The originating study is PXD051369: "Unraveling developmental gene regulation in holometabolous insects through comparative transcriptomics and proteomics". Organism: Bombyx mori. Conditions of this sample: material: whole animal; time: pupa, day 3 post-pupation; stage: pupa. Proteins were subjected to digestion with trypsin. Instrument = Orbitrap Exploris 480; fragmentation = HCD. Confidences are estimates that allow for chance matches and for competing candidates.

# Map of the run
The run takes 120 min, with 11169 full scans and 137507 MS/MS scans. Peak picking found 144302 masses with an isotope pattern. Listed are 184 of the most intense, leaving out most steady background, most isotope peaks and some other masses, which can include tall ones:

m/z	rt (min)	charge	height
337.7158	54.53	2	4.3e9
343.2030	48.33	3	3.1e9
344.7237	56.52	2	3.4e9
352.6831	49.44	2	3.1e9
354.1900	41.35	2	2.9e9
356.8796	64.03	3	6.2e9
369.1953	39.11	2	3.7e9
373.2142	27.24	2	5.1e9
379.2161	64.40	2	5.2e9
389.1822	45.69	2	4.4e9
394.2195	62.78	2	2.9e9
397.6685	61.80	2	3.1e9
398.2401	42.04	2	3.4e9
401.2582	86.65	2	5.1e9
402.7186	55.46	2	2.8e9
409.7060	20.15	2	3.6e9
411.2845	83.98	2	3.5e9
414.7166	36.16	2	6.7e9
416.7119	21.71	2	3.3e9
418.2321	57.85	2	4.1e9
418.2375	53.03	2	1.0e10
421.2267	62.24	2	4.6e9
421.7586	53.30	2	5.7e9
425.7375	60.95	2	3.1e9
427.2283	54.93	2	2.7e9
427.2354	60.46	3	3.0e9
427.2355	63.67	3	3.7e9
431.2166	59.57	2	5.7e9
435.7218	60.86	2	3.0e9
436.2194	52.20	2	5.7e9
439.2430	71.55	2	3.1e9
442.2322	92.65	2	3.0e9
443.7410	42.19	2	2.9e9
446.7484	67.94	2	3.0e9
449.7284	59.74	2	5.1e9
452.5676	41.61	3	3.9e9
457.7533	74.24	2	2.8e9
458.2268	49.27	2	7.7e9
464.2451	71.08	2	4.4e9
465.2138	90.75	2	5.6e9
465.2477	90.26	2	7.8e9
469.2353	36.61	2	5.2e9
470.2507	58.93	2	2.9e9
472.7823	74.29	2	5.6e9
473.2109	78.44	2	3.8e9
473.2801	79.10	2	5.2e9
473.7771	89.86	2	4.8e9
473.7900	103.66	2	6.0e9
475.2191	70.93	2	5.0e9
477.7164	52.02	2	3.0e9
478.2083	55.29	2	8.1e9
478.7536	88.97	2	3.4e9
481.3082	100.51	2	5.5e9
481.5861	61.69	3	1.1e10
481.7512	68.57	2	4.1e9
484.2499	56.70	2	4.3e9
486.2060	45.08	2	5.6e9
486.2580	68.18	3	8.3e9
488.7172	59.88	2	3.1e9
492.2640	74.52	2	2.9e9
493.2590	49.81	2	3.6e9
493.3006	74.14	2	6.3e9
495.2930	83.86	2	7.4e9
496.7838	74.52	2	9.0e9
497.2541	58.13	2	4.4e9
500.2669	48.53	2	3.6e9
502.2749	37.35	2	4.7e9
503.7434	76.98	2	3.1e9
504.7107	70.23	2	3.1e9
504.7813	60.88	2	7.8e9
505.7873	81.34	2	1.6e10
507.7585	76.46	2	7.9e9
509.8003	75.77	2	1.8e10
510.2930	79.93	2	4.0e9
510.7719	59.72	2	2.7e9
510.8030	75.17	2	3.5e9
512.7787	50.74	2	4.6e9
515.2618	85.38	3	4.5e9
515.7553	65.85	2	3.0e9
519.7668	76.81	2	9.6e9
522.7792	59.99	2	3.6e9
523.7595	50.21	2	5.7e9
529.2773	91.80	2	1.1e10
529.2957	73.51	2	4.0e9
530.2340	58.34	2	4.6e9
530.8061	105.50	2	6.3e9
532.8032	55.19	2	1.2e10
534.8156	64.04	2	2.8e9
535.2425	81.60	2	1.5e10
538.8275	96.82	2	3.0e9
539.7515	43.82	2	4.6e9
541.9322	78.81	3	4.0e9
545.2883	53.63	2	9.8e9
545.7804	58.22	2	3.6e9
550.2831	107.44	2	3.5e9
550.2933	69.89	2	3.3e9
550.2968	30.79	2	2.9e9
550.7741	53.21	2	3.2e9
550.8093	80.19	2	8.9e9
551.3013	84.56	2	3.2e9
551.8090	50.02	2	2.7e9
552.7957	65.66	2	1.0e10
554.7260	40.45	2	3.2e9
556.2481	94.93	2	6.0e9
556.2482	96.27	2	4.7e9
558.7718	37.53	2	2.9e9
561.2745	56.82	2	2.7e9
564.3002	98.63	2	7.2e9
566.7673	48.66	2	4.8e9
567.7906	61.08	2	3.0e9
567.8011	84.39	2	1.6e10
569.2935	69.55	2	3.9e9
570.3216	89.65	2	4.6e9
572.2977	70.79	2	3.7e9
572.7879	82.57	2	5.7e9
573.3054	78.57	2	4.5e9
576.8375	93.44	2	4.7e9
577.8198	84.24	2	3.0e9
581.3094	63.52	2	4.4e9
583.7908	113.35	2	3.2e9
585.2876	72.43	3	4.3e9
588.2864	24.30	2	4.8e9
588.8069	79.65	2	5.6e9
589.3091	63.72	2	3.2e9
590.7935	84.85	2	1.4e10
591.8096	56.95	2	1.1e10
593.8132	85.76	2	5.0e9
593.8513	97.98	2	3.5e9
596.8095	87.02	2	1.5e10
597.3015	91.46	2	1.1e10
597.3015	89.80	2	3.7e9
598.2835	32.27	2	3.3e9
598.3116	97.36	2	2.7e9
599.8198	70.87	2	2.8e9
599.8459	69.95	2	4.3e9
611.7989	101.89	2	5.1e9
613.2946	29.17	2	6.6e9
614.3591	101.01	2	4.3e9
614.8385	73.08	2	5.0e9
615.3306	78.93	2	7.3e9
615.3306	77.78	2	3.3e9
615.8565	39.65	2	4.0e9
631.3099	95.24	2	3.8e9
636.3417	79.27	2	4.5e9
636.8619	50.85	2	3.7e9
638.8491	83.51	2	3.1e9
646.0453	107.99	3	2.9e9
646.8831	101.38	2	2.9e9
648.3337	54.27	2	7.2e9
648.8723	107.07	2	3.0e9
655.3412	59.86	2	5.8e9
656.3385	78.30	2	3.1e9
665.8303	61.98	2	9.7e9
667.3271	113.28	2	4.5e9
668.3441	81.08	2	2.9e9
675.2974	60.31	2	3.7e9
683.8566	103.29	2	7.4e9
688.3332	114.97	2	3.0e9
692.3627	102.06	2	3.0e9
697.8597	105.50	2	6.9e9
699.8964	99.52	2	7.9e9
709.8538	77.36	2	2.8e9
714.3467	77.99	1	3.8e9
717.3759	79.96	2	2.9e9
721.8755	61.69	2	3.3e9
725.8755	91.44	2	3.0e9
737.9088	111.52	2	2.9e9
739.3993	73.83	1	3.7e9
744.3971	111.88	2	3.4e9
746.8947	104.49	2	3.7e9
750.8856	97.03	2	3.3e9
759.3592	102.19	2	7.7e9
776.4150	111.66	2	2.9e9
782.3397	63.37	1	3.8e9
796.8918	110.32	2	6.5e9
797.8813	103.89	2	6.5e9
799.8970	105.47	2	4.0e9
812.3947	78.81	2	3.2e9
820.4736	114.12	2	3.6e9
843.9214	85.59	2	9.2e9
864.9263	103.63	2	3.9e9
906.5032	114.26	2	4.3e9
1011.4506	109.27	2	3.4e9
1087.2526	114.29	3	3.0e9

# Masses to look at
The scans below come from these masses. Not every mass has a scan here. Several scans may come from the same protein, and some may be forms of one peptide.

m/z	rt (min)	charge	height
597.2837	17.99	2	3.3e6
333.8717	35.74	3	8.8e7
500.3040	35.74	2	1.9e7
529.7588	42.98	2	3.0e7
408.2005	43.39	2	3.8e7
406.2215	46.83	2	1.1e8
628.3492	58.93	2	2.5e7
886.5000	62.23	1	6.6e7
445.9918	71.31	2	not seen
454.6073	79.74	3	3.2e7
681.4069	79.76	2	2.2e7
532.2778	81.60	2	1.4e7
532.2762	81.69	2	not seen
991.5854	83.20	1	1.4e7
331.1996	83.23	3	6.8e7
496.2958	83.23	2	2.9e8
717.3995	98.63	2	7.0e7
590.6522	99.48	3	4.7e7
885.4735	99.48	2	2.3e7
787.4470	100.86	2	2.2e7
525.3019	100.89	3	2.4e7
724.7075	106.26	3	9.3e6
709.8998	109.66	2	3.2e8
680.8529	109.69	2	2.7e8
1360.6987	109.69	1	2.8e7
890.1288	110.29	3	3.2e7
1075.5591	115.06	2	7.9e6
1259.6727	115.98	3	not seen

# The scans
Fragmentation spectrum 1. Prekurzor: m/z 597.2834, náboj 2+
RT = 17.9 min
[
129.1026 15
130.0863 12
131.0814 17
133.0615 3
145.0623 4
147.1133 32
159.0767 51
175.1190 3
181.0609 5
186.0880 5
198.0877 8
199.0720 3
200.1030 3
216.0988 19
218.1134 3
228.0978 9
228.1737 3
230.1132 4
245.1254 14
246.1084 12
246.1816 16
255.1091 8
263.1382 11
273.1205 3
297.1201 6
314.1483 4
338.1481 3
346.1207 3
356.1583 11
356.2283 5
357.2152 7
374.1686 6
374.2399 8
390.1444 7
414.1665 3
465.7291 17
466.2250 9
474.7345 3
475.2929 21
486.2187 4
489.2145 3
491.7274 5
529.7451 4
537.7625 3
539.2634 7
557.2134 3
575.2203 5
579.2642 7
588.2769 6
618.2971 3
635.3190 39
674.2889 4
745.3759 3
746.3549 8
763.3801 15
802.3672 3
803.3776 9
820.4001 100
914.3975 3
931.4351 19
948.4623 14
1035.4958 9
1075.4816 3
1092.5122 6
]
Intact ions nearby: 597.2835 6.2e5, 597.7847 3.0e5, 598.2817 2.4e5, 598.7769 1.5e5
Candidate sequences:
#1 TGSQGQC[Carbamidomethyl]TQVK [confident]
Marked peaks:
  129.1026 y1-H2O
  130.0863 y1-NH3
  131.0814 a2
  145.0623 int GS
  147.1133 y1
  159.0767 b2
  186.0880 int QG
  198.0877 int SQ-H2O
  216.0988 int SQ
  218.1134 a3
  228.0978 b3-H2O
  230.1132 int TQ
  246.1084 b3
  246.1816 y2
  255.1091 int GSQ-H2O
  273.1205 int GSQ
  314.1483 int QGQ
  346.1207 int GQC[Carbamidomethyl]
  356.1583 b4-H2O
  356.2283 y3-H2O
  357.2152 y3-NH3
  374.1686 b4
  374.2399 y3
  390.1444 int QC[Carbamidomethyl]T
  414.1665 b5-NH3
  465.7291 y8-H2O++
  466.2250 y8-NH3++
  474.7345 y8++
  475.2929 y4
  489.2145 int C[Carbamidomethyl]TQV
  588.2769 parent-H2O++
  618.2971 y5-NH3
  635.3190 y5
  745.3759 y6-H2O
  746.3549 y6-NH3
  763.3801 y6
  803.3776 y7-NH3
  820.4001 y7
  931.4351 y8-NH3
  948.4623 y8
  1035.4958 y9
  1075.4816 y10-NH3
  1092.5122 y10

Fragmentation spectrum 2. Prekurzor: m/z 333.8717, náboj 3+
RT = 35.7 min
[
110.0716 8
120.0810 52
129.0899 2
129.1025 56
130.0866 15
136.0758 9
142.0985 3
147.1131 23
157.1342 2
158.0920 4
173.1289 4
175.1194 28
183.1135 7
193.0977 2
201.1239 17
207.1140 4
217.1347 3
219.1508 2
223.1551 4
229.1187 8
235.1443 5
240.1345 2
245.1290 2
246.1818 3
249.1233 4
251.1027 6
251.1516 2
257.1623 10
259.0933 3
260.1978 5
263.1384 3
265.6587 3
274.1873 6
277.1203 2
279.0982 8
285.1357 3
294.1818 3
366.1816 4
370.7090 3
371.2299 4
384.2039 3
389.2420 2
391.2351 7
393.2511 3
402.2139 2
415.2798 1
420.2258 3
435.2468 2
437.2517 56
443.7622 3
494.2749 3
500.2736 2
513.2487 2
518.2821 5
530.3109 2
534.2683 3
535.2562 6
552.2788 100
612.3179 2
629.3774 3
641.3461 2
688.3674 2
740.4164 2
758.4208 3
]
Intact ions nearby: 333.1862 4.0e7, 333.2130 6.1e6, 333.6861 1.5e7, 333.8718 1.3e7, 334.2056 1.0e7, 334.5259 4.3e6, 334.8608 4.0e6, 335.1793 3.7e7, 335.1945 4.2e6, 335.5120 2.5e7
Candidate sequences:
#1 LKEVHFVK [confident]
Marked peaks:
  110.0716 imm. H
  120.0810 imm. F
  129.1025 y1-H2O
  130.0866 y1-NH3
  147.1131 y1
  246.1818 y2
  265.6587 y4++
  370.7090 y6-H2O++
  371.2299 b3
  384.2039 int VHF
  393.2511 y3
  435.2468 y7-NH3++
  443.7622 y7++
  494.2749 int KEVH
  513.2487 int EVHF
  530.3109 y4
  629.3774 y5
  740.4164 y6-H2O
  758.4208 y6

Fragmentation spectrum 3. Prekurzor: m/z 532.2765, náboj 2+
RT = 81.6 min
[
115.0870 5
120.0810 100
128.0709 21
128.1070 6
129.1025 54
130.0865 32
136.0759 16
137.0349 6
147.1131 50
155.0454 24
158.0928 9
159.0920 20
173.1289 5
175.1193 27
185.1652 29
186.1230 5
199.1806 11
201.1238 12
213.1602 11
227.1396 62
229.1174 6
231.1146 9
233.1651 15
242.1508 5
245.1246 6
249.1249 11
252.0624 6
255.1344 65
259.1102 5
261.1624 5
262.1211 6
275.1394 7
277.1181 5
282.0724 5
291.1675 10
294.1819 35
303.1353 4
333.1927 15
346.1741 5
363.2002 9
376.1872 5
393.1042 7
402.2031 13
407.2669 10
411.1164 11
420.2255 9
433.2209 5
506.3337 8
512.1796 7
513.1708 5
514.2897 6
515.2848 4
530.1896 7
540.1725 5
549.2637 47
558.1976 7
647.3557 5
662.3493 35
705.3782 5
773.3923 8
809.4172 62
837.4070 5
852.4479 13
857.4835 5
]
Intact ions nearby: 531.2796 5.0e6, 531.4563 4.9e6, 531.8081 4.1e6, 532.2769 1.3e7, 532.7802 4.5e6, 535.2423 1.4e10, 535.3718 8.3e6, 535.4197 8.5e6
Candidate sequences:
#1 [Delta:H(2)C(2)]-VEFIGETSR [fairly confident]
Marked peaks:
  120.0810 imm. F
  158.0928 y1-NH3
  175.1193 y1
  227.1396 a2
  233.1651 int FI-CO
  245.1246 y2-NH3
  249.1249 int EF-CO
  255.1344 b2
  259.1102 int EF-H2O
  261.1624 int FI
  277.1181 int EF
  346.1741 y3-NH3
  363.2002 y3
  402.2031 b3
  515.2848 b4
  549.2637 y5
  662.3493 y6
  809.4172 y7

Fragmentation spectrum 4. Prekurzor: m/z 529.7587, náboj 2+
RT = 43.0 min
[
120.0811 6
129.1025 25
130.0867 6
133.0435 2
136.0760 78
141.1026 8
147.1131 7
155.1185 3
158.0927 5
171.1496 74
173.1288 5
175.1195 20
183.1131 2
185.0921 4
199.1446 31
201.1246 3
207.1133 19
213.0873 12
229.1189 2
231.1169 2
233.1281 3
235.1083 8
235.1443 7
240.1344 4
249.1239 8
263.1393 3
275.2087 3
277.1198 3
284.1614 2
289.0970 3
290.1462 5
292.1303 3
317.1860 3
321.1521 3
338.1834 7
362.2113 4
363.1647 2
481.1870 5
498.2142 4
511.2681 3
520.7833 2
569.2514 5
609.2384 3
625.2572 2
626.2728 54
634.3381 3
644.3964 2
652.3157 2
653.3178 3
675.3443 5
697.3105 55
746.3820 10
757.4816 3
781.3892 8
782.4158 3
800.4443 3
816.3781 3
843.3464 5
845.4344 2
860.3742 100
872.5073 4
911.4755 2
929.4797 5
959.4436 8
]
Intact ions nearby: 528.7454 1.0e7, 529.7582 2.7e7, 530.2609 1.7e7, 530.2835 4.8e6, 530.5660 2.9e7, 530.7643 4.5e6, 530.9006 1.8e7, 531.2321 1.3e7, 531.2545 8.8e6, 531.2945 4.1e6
Candidate sequences:
#1 VVYAGAC[Carbamidomethyl]YR [confident]
Marked peaks:
  133.0435 imm. C(cam)
  136.0760 imm. Y
  158.0927 y1-NH3
  171.1496 a2
  175.1195 y1
  199.1446 b2
  207.1133 int YA-CO
  235.1083 int YA
  235.1443 int VY-CO
  263.1393 int VY
  289.0970 int GAC[Carbamidomethyl]
  292.1303 int YAG
  338.1834 y2
  362.2113 b3
  363.1647 int YAGA
  481.1870 y3-NH3
  498.2142 y3
  569.2514 y4
  626.2728 y5
  697.3105 y6
  843.3464 y7-NH3
  860.3742 y7
  959.4436 y8

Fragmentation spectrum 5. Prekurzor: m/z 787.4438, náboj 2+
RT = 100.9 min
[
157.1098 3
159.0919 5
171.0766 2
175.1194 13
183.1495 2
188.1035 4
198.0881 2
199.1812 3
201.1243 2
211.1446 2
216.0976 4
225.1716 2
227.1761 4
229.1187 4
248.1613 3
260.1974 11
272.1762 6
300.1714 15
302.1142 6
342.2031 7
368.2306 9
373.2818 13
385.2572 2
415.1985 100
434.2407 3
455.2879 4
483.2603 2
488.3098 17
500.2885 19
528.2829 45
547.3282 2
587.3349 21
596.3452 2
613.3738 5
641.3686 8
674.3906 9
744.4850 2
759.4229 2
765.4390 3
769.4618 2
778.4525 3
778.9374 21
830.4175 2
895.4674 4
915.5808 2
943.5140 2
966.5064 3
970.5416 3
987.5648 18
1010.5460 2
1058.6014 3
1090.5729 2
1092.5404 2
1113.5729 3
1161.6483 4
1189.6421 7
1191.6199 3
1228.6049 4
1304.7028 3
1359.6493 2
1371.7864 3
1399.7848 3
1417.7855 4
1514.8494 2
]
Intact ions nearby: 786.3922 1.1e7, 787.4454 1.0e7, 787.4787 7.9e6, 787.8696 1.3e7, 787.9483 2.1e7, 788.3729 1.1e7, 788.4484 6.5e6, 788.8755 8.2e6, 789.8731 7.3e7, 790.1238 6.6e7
Candidate sequences:
#1 RLLTFIQDAMPLR [fairly confident]
Marked peaks:
  157.1098 y1-H2O
  175.1194 y1
  368.2306 y3-NH3
  385.2572 y3
  587.3349 y5
  744.4850 b6
  778.4525 parent-H2O++
  778.9374 parent-NH3++
  830.4175 y7
  943.5140 y8
  970.5416 b8-NH3
  987.5648 b8
  1058.6014 b9
  1090.5729 y9
  1161.6483 a10
  1189.6421 b10
  1191.6199 y10
  1304.7028 y11
  1371.7864 a12
  1399.7848 b12
  1417.7855 y12

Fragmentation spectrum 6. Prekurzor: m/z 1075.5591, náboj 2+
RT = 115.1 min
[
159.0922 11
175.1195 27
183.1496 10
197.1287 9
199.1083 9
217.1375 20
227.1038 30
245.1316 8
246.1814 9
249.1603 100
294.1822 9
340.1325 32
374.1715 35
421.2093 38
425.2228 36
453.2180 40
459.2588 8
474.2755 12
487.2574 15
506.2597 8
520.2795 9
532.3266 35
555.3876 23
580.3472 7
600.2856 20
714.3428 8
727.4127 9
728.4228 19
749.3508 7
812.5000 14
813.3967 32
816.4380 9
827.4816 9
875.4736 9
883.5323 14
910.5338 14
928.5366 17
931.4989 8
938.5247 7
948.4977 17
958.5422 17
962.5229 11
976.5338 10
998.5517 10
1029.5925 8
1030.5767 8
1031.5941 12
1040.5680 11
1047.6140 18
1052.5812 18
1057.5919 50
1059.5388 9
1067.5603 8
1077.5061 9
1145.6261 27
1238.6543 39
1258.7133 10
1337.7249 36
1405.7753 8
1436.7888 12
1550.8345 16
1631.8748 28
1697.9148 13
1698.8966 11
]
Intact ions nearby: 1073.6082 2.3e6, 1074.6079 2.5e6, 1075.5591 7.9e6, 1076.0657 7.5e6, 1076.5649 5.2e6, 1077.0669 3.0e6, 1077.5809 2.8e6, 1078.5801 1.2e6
Candidate sequences:
#1 [Gln->pyro-Glu]-QPMIFNVVWNMFKPFIR [confident]
Marked peaks:
  159.0922 imm. W
  175.1195 y1
  340.1325 b3
  425.2228 a4
  453.2180 b4
  474.2755 int IFNV
  532.3266 y4
  600.2856 b5
  813.3967 b7
  938.5247 y7
  1052.5812 y8
  1238.6543 y9
  1337.7249 y10
  1436.7888 y11
  1550.8345 y12
  1697.9148 y13

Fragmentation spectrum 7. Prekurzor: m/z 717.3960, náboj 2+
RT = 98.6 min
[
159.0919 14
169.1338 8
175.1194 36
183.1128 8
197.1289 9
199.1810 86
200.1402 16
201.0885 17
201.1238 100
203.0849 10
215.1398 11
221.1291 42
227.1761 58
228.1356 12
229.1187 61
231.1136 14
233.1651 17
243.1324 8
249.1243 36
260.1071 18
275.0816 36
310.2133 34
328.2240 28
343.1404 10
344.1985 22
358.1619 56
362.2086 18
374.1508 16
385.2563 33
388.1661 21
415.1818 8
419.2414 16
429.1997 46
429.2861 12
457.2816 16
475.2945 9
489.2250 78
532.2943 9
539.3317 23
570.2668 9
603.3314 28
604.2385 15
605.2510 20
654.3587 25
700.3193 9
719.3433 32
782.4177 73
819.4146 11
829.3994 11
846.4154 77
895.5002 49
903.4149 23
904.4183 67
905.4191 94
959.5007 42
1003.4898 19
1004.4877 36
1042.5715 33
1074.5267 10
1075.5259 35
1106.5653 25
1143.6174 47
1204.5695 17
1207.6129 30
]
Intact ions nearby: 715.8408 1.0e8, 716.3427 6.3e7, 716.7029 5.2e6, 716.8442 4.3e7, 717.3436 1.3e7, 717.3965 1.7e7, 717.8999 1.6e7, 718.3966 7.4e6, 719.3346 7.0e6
Candidate sequences:
#1 LLTFIQDAM[Oxidation]PLR [confident]
Marked peaks:
  175.1194 y1
  199.1810 a2
  227.1761 b2
  310.2133 b3-H2O
  328.2240 b3
  344.1985 int LTF-H2O
  362.2086 int LTF
  385.2563 y3
  457.2816 b4-H2O
  475.2945 b4
  532.2943 y4
  539.3317 y5-CH4SO
  603.3314 y5
  654.3587 y6-CH4SO
  782.4177 y7-CH4SO
  846.4154 y7
  895.5002 y8-CH4SO
  959.5007 y8
  1042.5715 y9-CH4SO
  1106.5653 y9
  1143.6174 y10-CH4SO
  1207.6129 y10
Likely also present: DLEAVWLDGPC[Carbamidomethyl]R (2+), giving b2 229.1187, b3 358.1619, b4 429.1997, y4 489.2250, y7 903.4149

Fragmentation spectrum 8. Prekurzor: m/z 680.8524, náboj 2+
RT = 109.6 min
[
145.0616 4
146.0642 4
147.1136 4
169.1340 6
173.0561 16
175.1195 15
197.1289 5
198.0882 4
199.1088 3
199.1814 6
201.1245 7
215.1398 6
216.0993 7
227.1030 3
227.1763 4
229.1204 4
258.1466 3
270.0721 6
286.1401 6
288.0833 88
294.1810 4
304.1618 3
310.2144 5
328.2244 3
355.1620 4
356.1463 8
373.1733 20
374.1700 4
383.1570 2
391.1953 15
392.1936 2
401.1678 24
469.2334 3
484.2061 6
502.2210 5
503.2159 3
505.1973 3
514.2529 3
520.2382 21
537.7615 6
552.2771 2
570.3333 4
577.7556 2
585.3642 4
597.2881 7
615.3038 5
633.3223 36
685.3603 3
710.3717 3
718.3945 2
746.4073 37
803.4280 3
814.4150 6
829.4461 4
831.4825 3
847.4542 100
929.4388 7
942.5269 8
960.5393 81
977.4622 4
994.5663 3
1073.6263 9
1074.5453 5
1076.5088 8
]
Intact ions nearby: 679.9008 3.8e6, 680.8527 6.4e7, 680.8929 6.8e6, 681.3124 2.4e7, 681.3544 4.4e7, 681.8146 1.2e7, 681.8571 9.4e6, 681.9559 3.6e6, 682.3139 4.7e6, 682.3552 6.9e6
Candidate sequences:
#1 DGDILTLLESER [confident]
Marked peaks:
  145.0616 a2
  173.0561 b2
  175.1195 y1
  197.1289 int LT-H2O
  199.1814 int IL-CO
  201.1245 int DI-CO
  215.1398 int LT
  227.1763 int IL
  229.1204 int DI
  270.0721 b3-H2O
  286.1401 int GDI
  288.0833 b3
  304.1618 y2
  310.2144 int ILT-H2O
  328.2244 int ILT
  373.1733 a4
  374.1700 y3-NH3
  383.1570 b4-H2O
  391.1953 y3
  401.1678 b4
  503.2159 y4-NH3
  514.2529 b5
  520.2382 y4
  597.2881 b6-H2O
  615.3038 b6
  633.3223 y5
  710.3717 b7-H2O
  746.4073 y6
  829.4461 y7-H2O
  847.4542 y7
  942.5269 y8-H2O
  960.5393 y8
  1073.6263 y9

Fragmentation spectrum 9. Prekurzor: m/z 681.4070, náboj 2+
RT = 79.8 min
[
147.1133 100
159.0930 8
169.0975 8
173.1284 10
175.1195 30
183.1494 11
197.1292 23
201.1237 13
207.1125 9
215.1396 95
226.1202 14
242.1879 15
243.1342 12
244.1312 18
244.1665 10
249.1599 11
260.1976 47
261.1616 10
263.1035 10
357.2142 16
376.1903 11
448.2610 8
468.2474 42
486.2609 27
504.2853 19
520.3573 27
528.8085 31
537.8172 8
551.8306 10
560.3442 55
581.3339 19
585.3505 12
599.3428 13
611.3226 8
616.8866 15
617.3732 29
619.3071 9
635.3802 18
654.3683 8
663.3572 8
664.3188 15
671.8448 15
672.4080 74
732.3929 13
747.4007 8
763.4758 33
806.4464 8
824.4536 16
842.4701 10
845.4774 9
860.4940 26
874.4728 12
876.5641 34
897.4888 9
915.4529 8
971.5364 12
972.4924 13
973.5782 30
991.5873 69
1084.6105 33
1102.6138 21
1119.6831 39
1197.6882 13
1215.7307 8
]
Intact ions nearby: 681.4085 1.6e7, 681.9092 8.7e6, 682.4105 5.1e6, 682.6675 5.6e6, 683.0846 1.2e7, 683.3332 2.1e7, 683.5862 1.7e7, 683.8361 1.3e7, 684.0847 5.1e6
Candidate sequences:
#1 EIKDIKDFLIK [confident]
Marked peaks:
  147.1133 y1
  215.1396 a2
  242.1879 y2-H2O
  243.1342 b2
  244.1312 int KD
  260.1976 y2
  261.1616 int FL
  263.1035 int DF
  357.2142 int IKD
  376.1903 int DFL
  468.2474 b4-H2O
  486.2609 b4
  504.2853 int IKDF
  520.3573 y4
  551.8306 y9-NH3++
  560.3442 y9++
  581.3339 b5-H2O
  599.3428 b5
  616.8866 y10++
  617.3732 y5-H2O
  635.3802 y5
  672.4080 parent-H2O++
  763.4758 y6
  824.4536 b7-H2O
  842.4701 b7
  876.5641 y7
  971.5364 b8-H2O
  973.5782 y8-H2O
  991.5873 y8
  1084.6105 b9-H2O
  1102.6138 b9
  1119.6831 y9
  1197.6882 b10-H2O
  1215.7307 y10-NH3

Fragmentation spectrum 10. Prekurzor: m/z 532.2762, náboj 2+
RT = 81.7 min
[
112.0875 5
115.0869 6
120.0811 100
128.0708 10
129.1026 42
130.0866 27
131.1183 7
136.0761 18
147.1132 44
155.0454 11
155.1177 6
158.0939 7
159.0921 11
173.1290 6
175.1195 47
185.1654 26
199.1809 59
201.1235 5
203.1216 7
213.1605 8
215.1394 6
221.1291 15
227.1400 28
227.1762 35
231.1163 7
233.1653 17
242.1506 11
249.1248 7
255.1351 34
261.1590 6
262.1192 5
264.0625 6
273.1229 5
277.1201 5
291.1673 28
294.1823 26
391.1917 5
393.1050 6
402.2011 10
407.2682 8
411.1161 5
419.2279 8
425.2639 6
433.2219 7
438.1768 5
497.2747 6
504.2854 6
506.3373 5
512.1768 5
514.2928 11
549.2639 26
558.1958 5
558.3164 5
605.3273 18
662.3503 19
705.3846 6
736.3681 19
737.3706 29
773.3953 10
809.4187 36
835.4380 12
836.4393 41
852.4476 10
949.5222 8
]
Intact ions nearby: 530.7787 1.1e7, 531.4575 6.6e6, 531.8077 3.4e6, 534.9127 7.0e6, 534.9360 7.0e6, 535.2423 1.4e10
Same precursor as scan 3 and at about the same time. The peaks in common include scan 3's b2, b3, y1, y5, y6 and y7.
Candidate sequences:
#1 [Delta:H(2)C(2)]-VEFIGETSR [leaning]
Marked peaks:
  112.0875 imm. R-NH3
  120.0811 imm. F
  158.0939 y1-NH3
  175.1195 y1
  227.1400 a2
  255.1351 b2
  402.2011 b3
  497.2747 b4-H2O
  549.2639 y5
  662.3503 y6
  809.4187 y7

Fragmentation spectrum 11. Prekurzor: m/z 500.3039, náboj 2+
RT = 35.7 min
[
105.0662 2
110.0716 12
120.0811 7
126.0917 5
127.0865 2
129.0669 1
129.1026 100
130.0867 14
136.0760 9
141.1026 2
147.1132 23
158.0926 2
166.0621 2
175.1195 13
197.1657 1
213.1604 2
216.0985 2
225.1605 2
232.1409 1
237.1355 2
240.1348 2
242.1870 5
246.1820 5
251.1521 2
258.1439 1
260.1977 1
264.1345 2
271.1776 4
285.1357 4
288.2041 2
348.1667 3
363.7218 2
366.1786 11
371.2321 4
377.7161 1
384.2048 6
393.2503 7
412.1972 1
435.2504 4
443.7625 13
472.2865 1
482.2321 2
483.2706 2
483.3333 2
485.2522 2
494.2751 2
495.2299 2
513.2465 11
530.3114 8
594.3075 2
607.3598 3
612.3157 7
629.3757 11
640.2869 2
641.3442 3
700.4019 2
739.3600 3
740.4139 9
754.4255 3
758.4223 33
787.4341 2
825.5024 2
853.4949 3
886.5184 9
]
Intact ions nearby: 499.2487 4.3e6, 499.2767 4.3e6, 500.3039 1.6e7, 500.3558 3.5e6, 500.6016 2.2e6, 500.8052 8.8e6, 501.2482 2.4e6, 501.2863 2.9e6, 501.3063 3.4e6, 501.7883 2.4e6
The same neutral mass as scan 2, in a different charge state and at about the same time. Shared peaks include that scan's b3, y1, y2, y3, y4, y5, y6 and y7++.
Candidate sequences:
#1 LKEVHFVK [confident]
Marked peaks:
  110.0716 imm. H
  120.0811 imm. F
  129.1026 y1-H2O
  130.0867 y1-NH3
  147.1132 y1
  225.1605 b2-NH3
  237.1355 int VH
  240.1348 int KE-H2O
  242.1870 b2
  246.1820 y2
  258.1439 int KE
  285.1357 int HF
  348.1667 int EVH-H2O
  366.1786 int EVH
  371.2321 b3
  377.7161 b6++
  384.2048 int VHF
  393.2503 y3
  435.2504 y7-NH3++
  443.7625 y7++
  483.2706 int VHFV
  494.2751 int KEVH
  513.2465 int EVHF
  530.3114 y4
  607.3598 b5
  629.3757 y5
  740.4139 y6-H2O
  754.4255 b6
  758.4223 y6
  825.5024 a7
  853.4949 b7
  886.5184 y7

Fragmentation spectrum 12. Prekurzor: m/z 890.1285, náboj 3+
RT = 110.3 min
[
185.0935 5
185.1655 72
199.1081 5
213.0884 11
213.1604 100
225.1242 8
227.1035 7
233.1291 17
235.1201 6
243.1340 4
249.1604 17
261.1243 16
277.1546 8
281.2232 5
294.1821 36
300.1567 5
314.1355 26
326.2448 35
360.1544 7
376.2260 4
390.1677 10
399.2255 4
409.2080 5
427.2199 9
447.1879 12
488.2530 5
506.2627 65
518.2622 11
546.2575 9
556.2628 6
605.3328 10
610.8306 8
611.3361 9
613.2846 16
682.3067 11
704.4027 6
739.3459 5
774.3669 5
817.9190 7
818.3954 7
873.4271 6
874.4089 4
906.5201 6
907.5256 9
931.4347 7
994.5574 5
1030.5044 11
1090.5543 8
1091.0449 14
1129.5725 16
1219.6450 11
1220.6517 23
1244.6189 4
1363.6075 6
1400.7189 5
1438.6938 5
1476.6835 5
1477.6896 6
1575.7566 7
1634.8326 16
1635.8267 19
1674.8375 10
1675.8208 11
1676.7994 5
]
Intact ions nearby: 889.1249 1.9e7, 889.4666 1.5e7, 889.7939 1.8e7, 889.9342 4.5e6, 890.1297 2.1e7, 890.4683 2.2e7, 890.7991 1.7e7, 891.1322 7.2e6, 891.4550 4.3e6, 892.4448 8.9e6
Candidate sequences:
#1 IVLYPYEGVPHGYAEYIVVPDFK [fairly confident]
Marked peaks:
  185.0935 int PD-CO
  185.1655 a2
  213.0884 int PD
  213.1604 b2
  233.1291 int YP-CO
  235.1201 int PH
  261.1243 int YP
  277.1546 y2-NH3
  294.1821 y2
  326.2448 b3
  360.1544 int PDF
  376.2260 int VLY
  390.1677 int PYE
  409.2080 y3
  447.1879 int PYEG
  488.2530 y4-H2O
  506.2627 y4
  546.2575 int PYEGV
  605.3328 y5
  704.4027 y6
  817.9190 y14++
  1090.5543 y19++
  1400.7189 y12
  1634.8326 y14
  1635.8267 y14 isotope

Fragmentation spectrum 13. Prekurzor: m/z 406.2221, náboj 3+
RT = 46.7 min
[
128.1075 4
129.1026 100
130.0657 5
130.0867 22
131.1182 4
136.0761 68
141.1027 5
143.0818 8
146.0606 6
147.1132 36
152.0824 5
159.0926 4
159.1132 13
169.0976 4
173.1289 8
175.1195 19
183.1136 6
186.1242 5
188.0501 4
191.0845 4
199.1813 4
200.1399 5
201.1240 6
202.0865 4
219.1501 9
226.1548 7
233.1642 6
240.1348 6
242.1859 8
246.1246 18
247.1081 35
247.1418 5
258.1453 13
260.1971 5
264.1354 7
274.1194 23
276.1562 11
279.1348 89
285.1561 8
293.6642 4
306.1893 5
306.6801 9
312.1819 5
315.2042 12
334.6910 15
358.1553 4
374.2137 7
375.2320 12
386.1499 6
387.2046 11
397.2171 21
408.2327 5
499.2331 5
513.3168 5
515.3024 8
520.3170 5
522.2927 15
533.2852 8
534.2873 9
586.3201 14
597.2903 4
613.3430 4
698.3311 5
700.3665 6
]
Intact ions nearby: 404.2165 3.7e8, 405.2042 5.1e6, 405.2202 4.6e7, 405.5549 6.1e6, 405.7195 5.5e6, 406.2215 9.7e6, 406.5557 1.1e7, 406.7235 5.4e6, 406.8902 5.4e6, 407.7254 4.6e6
Candidate sequences: unknown

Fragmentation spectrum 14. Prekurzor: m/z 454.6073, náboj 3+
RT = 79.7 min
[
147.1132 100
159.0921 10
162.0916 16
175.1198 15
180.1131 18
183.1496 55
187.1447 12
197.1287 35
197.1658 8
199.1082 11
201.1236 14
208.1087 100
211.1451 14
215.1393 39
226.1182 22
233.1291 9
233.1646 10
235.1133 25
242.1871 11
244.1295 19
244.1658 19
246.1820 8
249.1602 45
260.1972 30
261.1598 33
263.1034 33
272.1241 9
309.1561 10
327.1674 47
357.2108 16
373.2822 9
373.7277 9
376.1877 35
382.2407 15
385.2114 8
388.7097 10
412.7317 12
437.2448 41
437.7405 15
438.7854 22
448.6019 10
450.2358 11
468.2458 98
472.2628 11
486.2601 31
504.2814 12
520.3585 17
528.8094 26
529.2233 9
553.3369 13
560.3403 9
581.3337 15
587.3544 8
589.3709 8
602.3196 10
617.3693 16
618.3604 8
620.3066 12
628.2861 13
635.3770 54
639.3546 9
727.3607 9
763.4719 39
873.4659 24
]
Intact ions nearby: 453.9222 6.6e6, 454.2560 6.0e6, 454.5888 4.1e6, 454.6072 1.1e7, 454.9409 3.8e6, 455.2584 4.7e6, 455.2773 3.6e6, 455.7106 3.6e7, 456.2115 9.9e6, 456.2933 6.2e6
Same neutral mass as scan 9, at another charge and at about the same time. Recurring here: that scan's b4, y1, y2, y5, y6 and y9++.
Candidate sequences:
#1 EIKDIKDFLIK [confident]
Marked peaks:
  147.1132 y1
  187.1447 y3++
  215.1393 a2
  242.1871 y2-H2O
  260.1972 y2
  373.2822 y3
  373.7277 y6-NH3++
  376.1877 int DFL
  382.2407 y6++
  412.7317 b7-H2O++
  438.7854 y7++
  448.6019 parent-H2O+++
  468.2458 b4-H2O
  486.2601 b4
  504.2814 int IKDF
  560.3403 y9++
  581.3337 b5-H2O
  617.3693 y5-H2O
  635.3770 y5
  763.4719 y6

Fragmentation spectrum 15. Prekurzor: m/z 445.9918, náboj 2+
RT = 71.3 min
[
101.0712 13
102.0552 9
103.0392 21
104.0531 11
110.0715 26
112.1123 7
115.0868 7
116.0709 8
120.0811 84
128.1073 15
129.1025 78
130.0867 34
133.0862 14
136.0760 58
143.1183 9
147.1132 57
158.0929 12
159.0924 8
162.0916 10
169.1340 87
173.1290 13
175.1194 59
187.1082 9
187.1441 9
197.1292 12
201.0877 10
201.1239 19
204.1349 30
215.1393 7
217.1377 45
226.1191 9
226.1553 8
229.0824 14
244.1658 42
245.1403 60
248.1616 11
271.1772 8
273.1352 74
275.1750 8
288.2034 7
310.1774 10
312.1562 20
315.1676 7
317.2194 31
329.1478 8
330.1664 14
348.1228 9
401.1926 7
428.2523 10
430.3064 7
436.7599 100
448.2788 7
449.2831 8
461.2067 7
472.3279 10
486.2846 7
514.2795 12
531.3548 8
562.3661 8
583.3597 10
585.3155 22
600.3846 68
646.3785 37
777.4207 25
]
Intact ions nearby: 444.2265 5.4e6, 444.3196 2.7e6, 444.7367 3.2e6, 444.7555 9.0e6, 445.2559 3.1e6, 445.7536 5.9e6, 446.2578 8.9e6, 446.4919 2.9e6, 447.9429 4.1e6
Candidate sequences: unknown

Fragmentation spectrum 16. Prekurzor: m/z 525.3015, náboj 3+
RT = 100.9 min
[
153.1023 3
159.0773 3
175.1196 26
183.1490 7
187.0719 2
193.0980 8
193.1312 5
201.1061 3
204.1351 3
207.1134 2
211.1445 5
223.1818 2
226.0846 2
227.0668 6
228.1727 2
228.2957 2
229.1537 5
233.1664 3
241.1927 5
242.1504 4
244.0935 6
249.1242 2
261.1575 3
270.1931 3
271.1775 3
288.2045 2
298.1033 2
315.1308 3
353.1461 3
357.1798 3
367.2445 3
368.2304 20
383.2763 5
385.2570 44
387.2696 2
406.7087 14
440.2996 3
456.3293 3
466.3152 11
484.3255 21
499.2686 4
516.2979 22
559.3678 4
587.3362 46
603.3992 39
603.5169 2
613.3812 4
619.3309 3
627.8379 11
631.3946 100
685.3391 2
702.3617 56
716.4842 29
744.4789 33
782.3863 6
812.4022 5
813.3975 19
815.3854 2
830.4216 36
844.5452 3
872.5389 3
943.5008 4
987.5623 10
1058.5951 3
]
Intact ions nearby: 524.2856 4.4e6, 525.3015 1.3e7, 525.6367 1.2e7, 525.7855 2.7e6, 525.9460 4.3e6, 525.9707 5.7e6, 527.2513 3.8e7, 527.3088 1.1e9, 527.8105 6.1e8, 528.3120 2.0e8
The same neutral mass as scan 5, in a different charge state and at about the same time. Shared peaks include scan 5's b6, b8, b9, y1, y3, y5, y7 and y8.
Candidate sequences:
#1 RLLTFIQDAMPLR [confident]
Marked peaks:
  159.0773 int DA-CO
  175.1196 y1
  183.1490 int PL-CO
  187.0719 int DA
  193.1312 y3++
  211.1445 int PL
  242.1504 int IQ
  244.0935 int QD
  249.1242 int TF
  270.1931 b2
  271.1775 y2-NH3
  288.2045 y2
  315.1308 int QDA
  357.1798 int IQD
  367.2445 y3-H2O
  368.2304 y3-NH3
  383.2763 b3
  385.2570 y3
  406.7087 y7-H2O++
  456.3293 a4
  466.3152 b4-H2O
  484.3255 b4
  499.2686 y4-NH3
  516.2979 y4
  587.3362 y5
  603.3992 a5
  613.3812 b5-H2O
  631.3946 b5
  685.3391 y6-NH3
  702.3617 y6
  716.4842 a6
  744.4789 b6
  813.3975 y7-NH3
  830.4216 y7
  844.5452 a7
  872.5389 b7
  943.5008 y8
  987.5623 b8
  1058.5951 b9

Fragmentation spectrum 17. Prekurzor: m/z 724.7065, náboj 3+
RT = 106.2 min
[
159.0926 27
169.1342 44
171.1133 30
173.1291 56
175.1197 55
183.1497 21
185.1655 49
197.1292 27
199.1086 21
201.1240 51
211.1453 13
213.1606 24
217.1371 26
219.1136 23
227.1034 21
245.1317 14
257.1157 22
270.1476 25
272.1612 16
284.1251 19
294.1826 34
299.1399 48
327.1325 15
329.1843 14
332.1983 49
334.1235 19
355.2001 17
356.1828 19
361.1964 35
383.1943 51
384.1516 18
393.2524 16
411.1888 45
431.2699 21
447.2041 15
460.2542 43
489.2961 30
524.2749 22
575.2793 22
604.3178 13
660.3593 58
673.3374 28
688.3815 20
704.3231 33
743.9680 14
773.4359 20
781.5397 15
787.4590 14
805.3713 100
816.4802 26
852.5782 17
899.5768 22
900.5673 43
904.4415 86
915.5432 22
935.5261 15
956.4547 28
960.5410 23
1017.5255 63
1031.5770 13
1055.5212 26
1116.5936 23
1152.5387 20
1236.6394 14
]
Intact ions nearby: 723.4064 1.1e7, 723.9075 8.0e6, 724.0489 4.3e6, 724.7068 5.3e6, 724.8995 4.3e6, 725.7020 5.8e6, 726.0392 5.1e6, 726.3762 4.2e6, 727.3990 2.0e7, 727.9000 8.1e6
Candidate sequences:
#1 SLQC[Carbamidomethyl]LAPEGVVLVTEDVGER via the M+1 peak [confident]
Marked peaks:
  173.1291 a2
  175.1197 y1
  201.1240 b2
  284.1251 int PEG
  329.1843 b3
  383.1943 int PEGV
  460.2542 y4
  575.2793 y5
  673.3374 b6
  704.3231 y6
  805.3713 y7
  904.4415 y8
  956.4547 b9
  1017.5255 y9
  1055.5212 b10
  1116.5936 y10

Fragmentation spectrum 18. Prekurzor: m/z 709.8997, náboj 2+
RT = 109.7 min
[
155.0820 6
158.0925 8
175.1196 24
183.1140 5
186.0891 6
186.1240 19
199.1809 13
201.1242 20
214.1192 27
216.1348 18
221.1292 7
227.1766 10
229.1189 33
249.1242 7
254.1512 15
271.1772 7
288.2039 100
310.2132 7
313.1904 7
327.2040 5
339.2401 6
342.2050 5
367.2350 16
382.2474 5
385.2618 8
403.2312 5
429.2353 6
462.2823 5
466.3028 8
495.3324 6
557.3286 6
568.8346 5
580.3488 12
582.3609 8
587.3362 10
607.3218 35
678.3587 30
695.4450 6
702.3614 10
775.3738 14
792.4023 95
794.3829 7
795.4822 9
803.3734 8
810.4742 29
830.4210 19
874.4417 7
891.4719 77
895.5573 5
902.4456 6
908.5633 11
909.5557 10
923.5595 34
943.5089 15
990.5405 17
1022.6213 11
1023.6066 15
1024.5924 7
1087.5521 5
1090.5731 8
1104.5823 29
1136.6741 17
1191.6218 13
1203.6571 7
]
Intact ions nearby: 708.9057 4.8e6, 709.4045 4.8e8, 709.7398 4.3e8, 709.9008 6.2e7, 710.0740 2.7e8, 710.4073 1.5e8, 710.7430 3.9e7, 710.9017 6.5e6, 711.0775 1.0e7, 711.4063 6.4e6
Candidate sequences:
#1 LLTFIQDAMPLR via the M+1 peak [confident]
Marked peaks:
  158.0925 y1-NH3
  175.1196 y1
  199.1809 a2
  227.1766 b2
  271.1772 y2-NH3
  288.2039 y2
  310.2132 b3-H2O
  385.2618 y3
  587.3362 y5
  702.3614 y6
  830.4210 y7
  943.5089 y8
  1090.5731 y9
  1191.6218 y10

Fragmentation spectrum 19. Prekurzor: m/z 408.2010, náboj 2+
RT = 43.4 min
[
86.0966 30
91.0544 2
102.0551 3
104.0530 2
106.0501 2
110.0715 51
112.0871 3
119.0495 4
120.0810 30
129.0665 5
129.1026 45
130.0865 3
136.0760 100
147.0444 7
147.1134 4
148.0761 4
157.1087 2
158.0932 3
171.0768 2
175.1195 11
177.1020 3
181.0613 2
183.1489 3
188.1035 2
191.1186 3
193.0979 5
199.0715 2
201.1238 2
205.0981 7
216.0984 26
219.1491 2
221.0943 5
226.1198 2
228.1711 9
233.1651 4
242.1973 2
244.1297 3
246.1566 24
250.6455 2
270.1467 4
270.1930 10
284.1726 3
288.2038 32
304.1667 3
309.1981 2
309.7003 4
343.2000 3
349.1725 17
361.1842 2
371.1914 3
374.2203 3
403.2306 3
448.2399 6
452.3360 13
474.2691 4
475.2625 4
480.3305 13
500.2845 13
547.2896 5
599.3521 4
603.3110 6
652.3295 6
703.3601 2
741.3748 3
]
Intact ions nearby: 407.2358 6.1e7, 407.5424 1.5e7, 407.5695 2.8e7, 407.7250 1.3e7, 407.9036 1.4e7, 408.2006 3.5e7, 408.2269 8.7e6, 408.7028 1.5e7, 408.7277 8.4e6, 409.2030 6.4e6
Candidate sequences:
#1 YGFVKDS [fairly confident]
Marked peaks:
  106.0501 y1
  120.0810 imm. F
  136.0760 imm. Y
  193.0979 a2
  221.0943 b2
  304.1667 int GFV
  343.2000 int VKD
  349.1725 y3
  448.2399 y4
  652.3295 y6

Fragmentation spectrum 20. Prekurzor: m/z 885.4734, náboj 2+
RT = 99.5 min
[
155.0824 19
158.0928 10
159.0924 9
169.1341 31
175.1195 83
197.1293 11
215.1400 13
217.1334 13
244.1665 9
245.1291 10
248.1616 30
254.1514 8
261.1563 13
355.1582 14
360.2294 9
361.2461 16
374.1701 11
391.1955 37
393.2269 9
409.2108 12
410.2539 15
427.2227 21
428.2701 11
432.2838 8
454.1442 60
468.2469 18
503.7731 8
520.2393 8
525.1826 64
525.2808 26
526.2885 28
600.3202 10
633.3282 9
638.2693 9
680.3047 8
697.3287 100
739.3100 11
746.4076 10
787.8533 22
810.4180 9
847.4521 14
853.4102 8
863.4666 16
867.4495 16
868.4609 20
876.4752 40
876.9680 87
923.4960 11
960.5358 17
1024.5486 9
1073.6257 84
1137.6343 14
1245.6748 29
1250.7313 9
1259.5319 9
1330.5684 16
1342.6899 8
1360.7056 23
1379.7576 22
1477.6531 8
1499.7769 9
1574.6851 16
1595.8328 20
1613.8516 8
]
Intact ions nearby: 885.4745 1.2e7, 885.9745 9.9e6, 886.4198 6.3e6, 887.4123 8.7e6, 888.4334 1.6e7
Relative to scan 8, the neutral mass is about 409.24 Da heavier. Recurring here: that scan's y1, y3, y4, y5, y6, y7, y8 and y9. Moved by the same mass: that scan's b3 to 697.3287 (b7 here), b4 to 810.4180 (b8 here), b5 to 923.4960 (b9 here), b6 to 1024.5486 (b10 here).
Candidate sequences:
#1 GPVRDGDILTLLESER [confident]
Marked peaks:
  155.0824 b2
  158.0928 y1-NH3
  169.1341 int PV-CO
  175.1195 y1
  197.1293 int PV
  215.1400 int LT
  254.1514 b3
  374.1701 y3-NH3
  391.1955 y3
  393.2269 b4-NH3
  410.2539 b4
  503.7731 b10-H2O++
  520.2393 y4
  525.2808 b5
  633.3282 y5
  680.3047 b7-NH3
  697.3287 b7
  746.4076 y6
  810.4180 b8
  847.4521 y7
  876.4752 parent-H2O++
  876.9680 parent-NH3++
  923.4960 b9
  960.5358 y8
  1024.5486 b10
  1073.6257 y9
  1137.6343 b11
  1245.6748 y11
  1250.7313 b12
  1342.6899 y12-H2O
  1360.7056 y12
  1379.7576 b13
  1499.7769 y13-NH3
  1595.8328 b15

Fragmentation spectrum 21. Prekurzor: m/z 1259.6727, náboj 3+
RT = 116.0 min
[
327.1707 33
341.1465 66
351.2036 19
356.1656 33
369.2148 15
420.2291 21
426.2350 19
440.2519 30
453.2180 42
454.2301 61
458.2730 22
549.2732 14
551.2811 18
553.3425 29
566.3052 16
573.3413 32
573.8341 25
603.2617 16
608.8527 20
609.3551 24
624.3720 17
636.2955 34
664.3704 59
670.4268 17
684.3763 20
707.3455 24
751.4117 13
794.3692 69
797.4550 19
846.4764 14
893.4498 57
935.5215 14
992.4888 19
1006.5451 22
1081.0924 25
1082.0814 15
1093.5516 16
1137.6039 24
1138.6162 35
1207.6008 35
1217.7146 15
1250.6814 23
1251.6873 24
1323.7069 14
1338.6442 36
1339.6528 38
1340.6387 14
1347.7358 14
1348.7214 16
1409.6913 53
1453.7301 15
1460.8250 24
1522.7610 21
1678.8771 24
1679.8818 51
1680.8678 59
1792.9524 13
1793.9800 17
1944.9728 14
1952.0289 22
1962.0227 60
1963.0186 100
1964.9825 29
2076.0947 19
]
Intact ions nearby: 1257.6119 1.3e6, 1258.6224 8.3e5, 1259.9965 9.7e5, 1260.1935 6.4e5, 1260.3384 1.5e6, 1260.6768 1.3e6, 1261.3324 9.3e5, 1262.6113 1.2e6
Candidate sequences:
#1 C[Pyro-carbamidomethyl]LVPIPDQLPLSIAAMLPTGALLAMNTVVSASEC[Carbamidomethyl]LK [tentative]
Marked peaks:
  341.1465 int PDQ
  356.1656 b3
  369.2148 int LPTG
  420.2291 y3
  440.2519 int PTGAL
  453.2180 b4
  454.2301 int IPDQ
  549.2732 y4
  551.2811 int PIPDQ
  566.3052 b5
  636.2955 y5
  664.3704 int PIPDQL
  707.3455 y6
  794.3692 y7
  893.4498 y8
  992.4888 y9
  1093.5516 y10
  1207.6008 y11
  1338.6442 y12
  1339.6528 y12 isotope
  1409.6913 y13
  1522.7610 y14
  1944.9728 y19-NH3
  1962.0227 y19
  1963.0186 y19 isotope

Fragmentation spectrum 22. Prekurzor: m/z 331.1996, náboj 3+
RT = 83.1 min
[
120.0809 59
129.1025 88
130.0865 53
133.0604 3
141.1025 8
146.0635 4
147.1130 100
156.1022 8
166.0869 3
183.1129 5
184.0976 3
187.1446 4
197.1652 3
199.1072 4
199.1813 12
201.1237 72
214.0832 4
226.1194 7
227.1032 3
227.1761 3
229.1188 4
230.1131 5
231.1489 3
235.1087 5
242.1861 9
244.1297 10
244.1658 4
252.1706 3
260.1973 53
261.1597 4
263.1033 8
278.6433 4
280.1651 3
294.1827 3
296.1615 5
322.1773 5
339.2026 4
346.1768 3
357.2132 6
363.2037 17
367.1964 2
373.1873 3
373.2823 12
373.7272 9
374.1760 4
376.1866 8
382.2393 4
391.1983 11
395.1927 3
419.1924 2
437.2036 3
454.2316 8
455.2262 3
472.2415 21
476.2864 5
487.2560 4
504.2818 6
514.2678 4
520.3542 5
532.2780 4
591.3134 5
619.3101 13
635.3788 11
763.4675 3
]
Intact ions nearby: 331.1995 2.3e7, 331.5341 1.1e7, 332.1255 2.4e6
Compared with scan 9, the neutral mass is about 370.22 Da lighter. The peaks in common include scan 9's y1, y2, y4, y5 and y6. Shifted by that mass: that scan's b5 to 229.1188 (b2 here), b7 to 472.2415 (b4 here).
Candidate sequences:
#1 DIKDFLIK [confident]
Marked peaks:
  120.0809 imm. F
  129.1025 y1-H2O
  130.0865 y1-NH3
  147.1130 y1
  187.1446 y3++
  199.1813 int LI-CO
  201.1237 a2
  227.1761 int LI
  229.1188 b2
  235.1087 int DF-CO
  242.1861 y2-H2O
  244.1297 int KD
  260.1973 y2
  261.1597 int FL
  263.1033 int DF
  339.2026 b3-H2O
  357.2132 b3
  373.2823 y3
  373.7272 y6-NH3++
  376.1866 int DFL
  382.2393 y6++
  391.1983 int KDF
  454.2316 b4-H2O
  472.2415 b4
  504.2818 int IKDF
  520.3542 y4
  591.3134 a5
  619.3101 b5
  635.3788 y5
  763.4675 y6

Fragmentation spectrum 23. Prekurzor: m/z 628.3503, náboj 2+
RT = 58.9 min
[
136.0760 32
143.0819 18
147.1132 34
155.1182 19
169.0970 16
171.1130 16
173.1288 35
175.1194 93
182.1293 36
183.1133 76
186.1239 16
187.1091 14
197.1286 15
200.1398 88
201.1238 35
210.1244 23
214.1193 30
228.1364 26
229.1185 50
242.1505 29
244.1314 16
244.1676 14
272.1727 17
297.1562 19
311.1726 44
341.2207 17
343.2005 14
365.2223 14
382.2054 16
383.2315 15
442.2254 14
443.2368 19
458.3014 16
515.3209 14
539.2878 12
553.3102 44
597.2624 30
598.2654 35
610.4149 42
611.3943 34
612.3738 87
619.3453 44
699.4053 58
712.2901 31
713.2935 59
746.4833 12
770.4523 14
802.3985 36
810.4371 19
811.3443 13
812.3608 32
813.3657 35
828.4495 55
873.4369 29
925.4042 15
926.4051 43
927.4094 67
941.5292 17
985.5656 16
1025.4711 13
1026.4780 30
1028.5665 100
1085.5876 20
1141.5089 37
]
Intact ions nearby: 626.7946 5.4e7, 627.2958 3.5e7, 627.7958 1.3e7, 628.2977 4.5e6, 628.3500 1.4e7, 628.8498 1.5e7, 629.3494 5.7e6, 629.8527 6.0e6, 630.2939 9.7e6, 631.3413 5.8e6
Candidate sequences:
#1 QVSIESPGPTIK [confident]
Marked peaks:
  147.1132 y1
  200.1398 a2
  210.1244 b2-H2O
  228.1364 b2
  297.1562 b3-H2O
  458.3014 y4
  515.3209 y5
  539.2878 b5-H2O
  612.3738 y6
  619.3453 parent-H2O++
  699.4053 y7
  810.4371 y8-H2O
  828.4495 y8
  941.5292 y9
  1028.5665 y10

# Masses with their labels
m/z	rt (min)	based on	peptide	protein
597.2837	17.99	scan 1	TGSQGQC[Carbamidomethyl]TQVK	RpS28
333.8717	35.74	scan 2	LKEVHFVK	CRAL-TRIO domain-containing protein (A0A8R1WMT8)
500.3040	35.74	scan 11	LKEVHFVK	CRAL-TRIO domain-containing protein (A0A8R1WMT8)
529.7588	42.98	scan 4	VVYAGAC[Carbamidomethyl]YR	Enoyl reductase (ER) domain-containing protein (A0A8R2QTI0)
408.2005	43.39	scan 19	YGFVKDS	CRAL-TRIO domain-containing protein (A0A8R1WMT8)
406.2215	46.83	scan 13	no label	-
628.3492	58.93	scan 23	QVSIESPGPTIK	Enoyl reductase (ER) domain-containing protein (A0A8R2QTI0)
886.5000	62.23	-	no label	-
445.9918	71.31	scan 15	no label	-
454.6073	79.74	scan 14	EIKDIKDFLIK	RpL38
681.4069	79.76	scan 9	EIKDIKDFLIK	RpL38
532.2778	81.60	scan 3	[Delta:H(2)C(2)]-VEFIGETSR	RpS28
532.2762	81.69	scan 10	[Delta:H(2)C(2)]-VEFIGETSR (uncertain)	RpS28, if the peptide is right
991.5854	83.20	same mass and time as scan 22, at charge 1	DIKDFLIK	RpL38
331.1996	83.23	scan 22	DIKDFLIK	RpL38
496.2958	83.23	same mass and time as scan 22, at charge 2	DIKDFLIK	RpL38
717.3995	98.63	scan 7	LLTFIQDAM[Oxidation]PLR	CRAL-TRIO domain-containing protein (A0A8R1WMT8)
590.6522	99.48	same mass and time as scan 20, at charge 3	GPVRDGDILTLLESER	RpS28
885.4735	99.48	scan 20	GPVRDGDILTLLESER	RpS28
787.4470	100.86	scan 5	RLLTFIQDAMPLR	CRAL-TRIO domain-containing protein (A0A8R1WMT8)
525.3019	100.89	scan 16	RLLTFIQDAMPLR	CRAL-TRIO domain-containing protein (A0A8R1WMT8)
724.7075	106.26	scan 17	SLQC[Carbamidomethyl]LAPEGVVLVTEDVGER via the M+1 peak	Enoyl reductase (ER) domain-containing protein (A0A8R2QTI0)
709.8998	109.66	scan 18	LLTFIQDAMPLR via the M+1 peak	CRAL-TRIO domain-containing protein (A0A8R1WMT8)
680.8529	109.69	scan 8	DGDILTLLESER	RpS28
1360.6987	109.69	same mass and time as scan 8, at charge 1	DGDILTLLESER	RpS28
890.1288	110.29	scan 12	IVLYPYEGVPHGYAEYIVVPDFK	Enoyl reductase (ER) domain-containing protein (A0A8R2QTI0)
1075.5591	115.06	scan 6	[Gln->pyro-Glu]-QPMIFNVVWNMFKPFIR	CRAL-TRIO domain-containing protein (A0A8R1WMT8)
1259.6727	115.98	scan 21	C[Pyro-carbamidomethyl]LVPIPDQLPLSIAAMLPTGALLAMNTVVSASEC[Carbamidomethyl]LK (only a guess)	Enoyl reductase (ER) domain-containing protein (A0A8R2QTI0), if the peptide is right

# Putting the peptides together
- Scans 1, 3, 8 and 20: 4 peptides of Small ribosomal subunit protein eS28 (RpS28, Q6PS50). These scans cover residues 17-36 and 44-59 of its 65 residues. Scan 10 may belong here too.
- Scans 2, 5, 6, 7, 11, 16, 18 and 19: 5 peptides of CRAL-TRIO domain-containing protein (A0A8R1WMT8). These scans cover residues 187-224 and 285-291 of its 291 residues.
- Scans 4, 12, 17 and 23: 4 peptides of Enoyl reductase (ER) domain-containing protein (A0A8R2QTI0). These scans cover residues 25-36, 58-66, 139-161 and 303-322 of its 398 residues. Scan 21 may belong here too.
- Scans 9, 14 and 22: 2 peptides of Large ribosomal subunit protein eL38 (RpL38, Q5UAP8). These scans cover residues 4-14 of its 70 residues.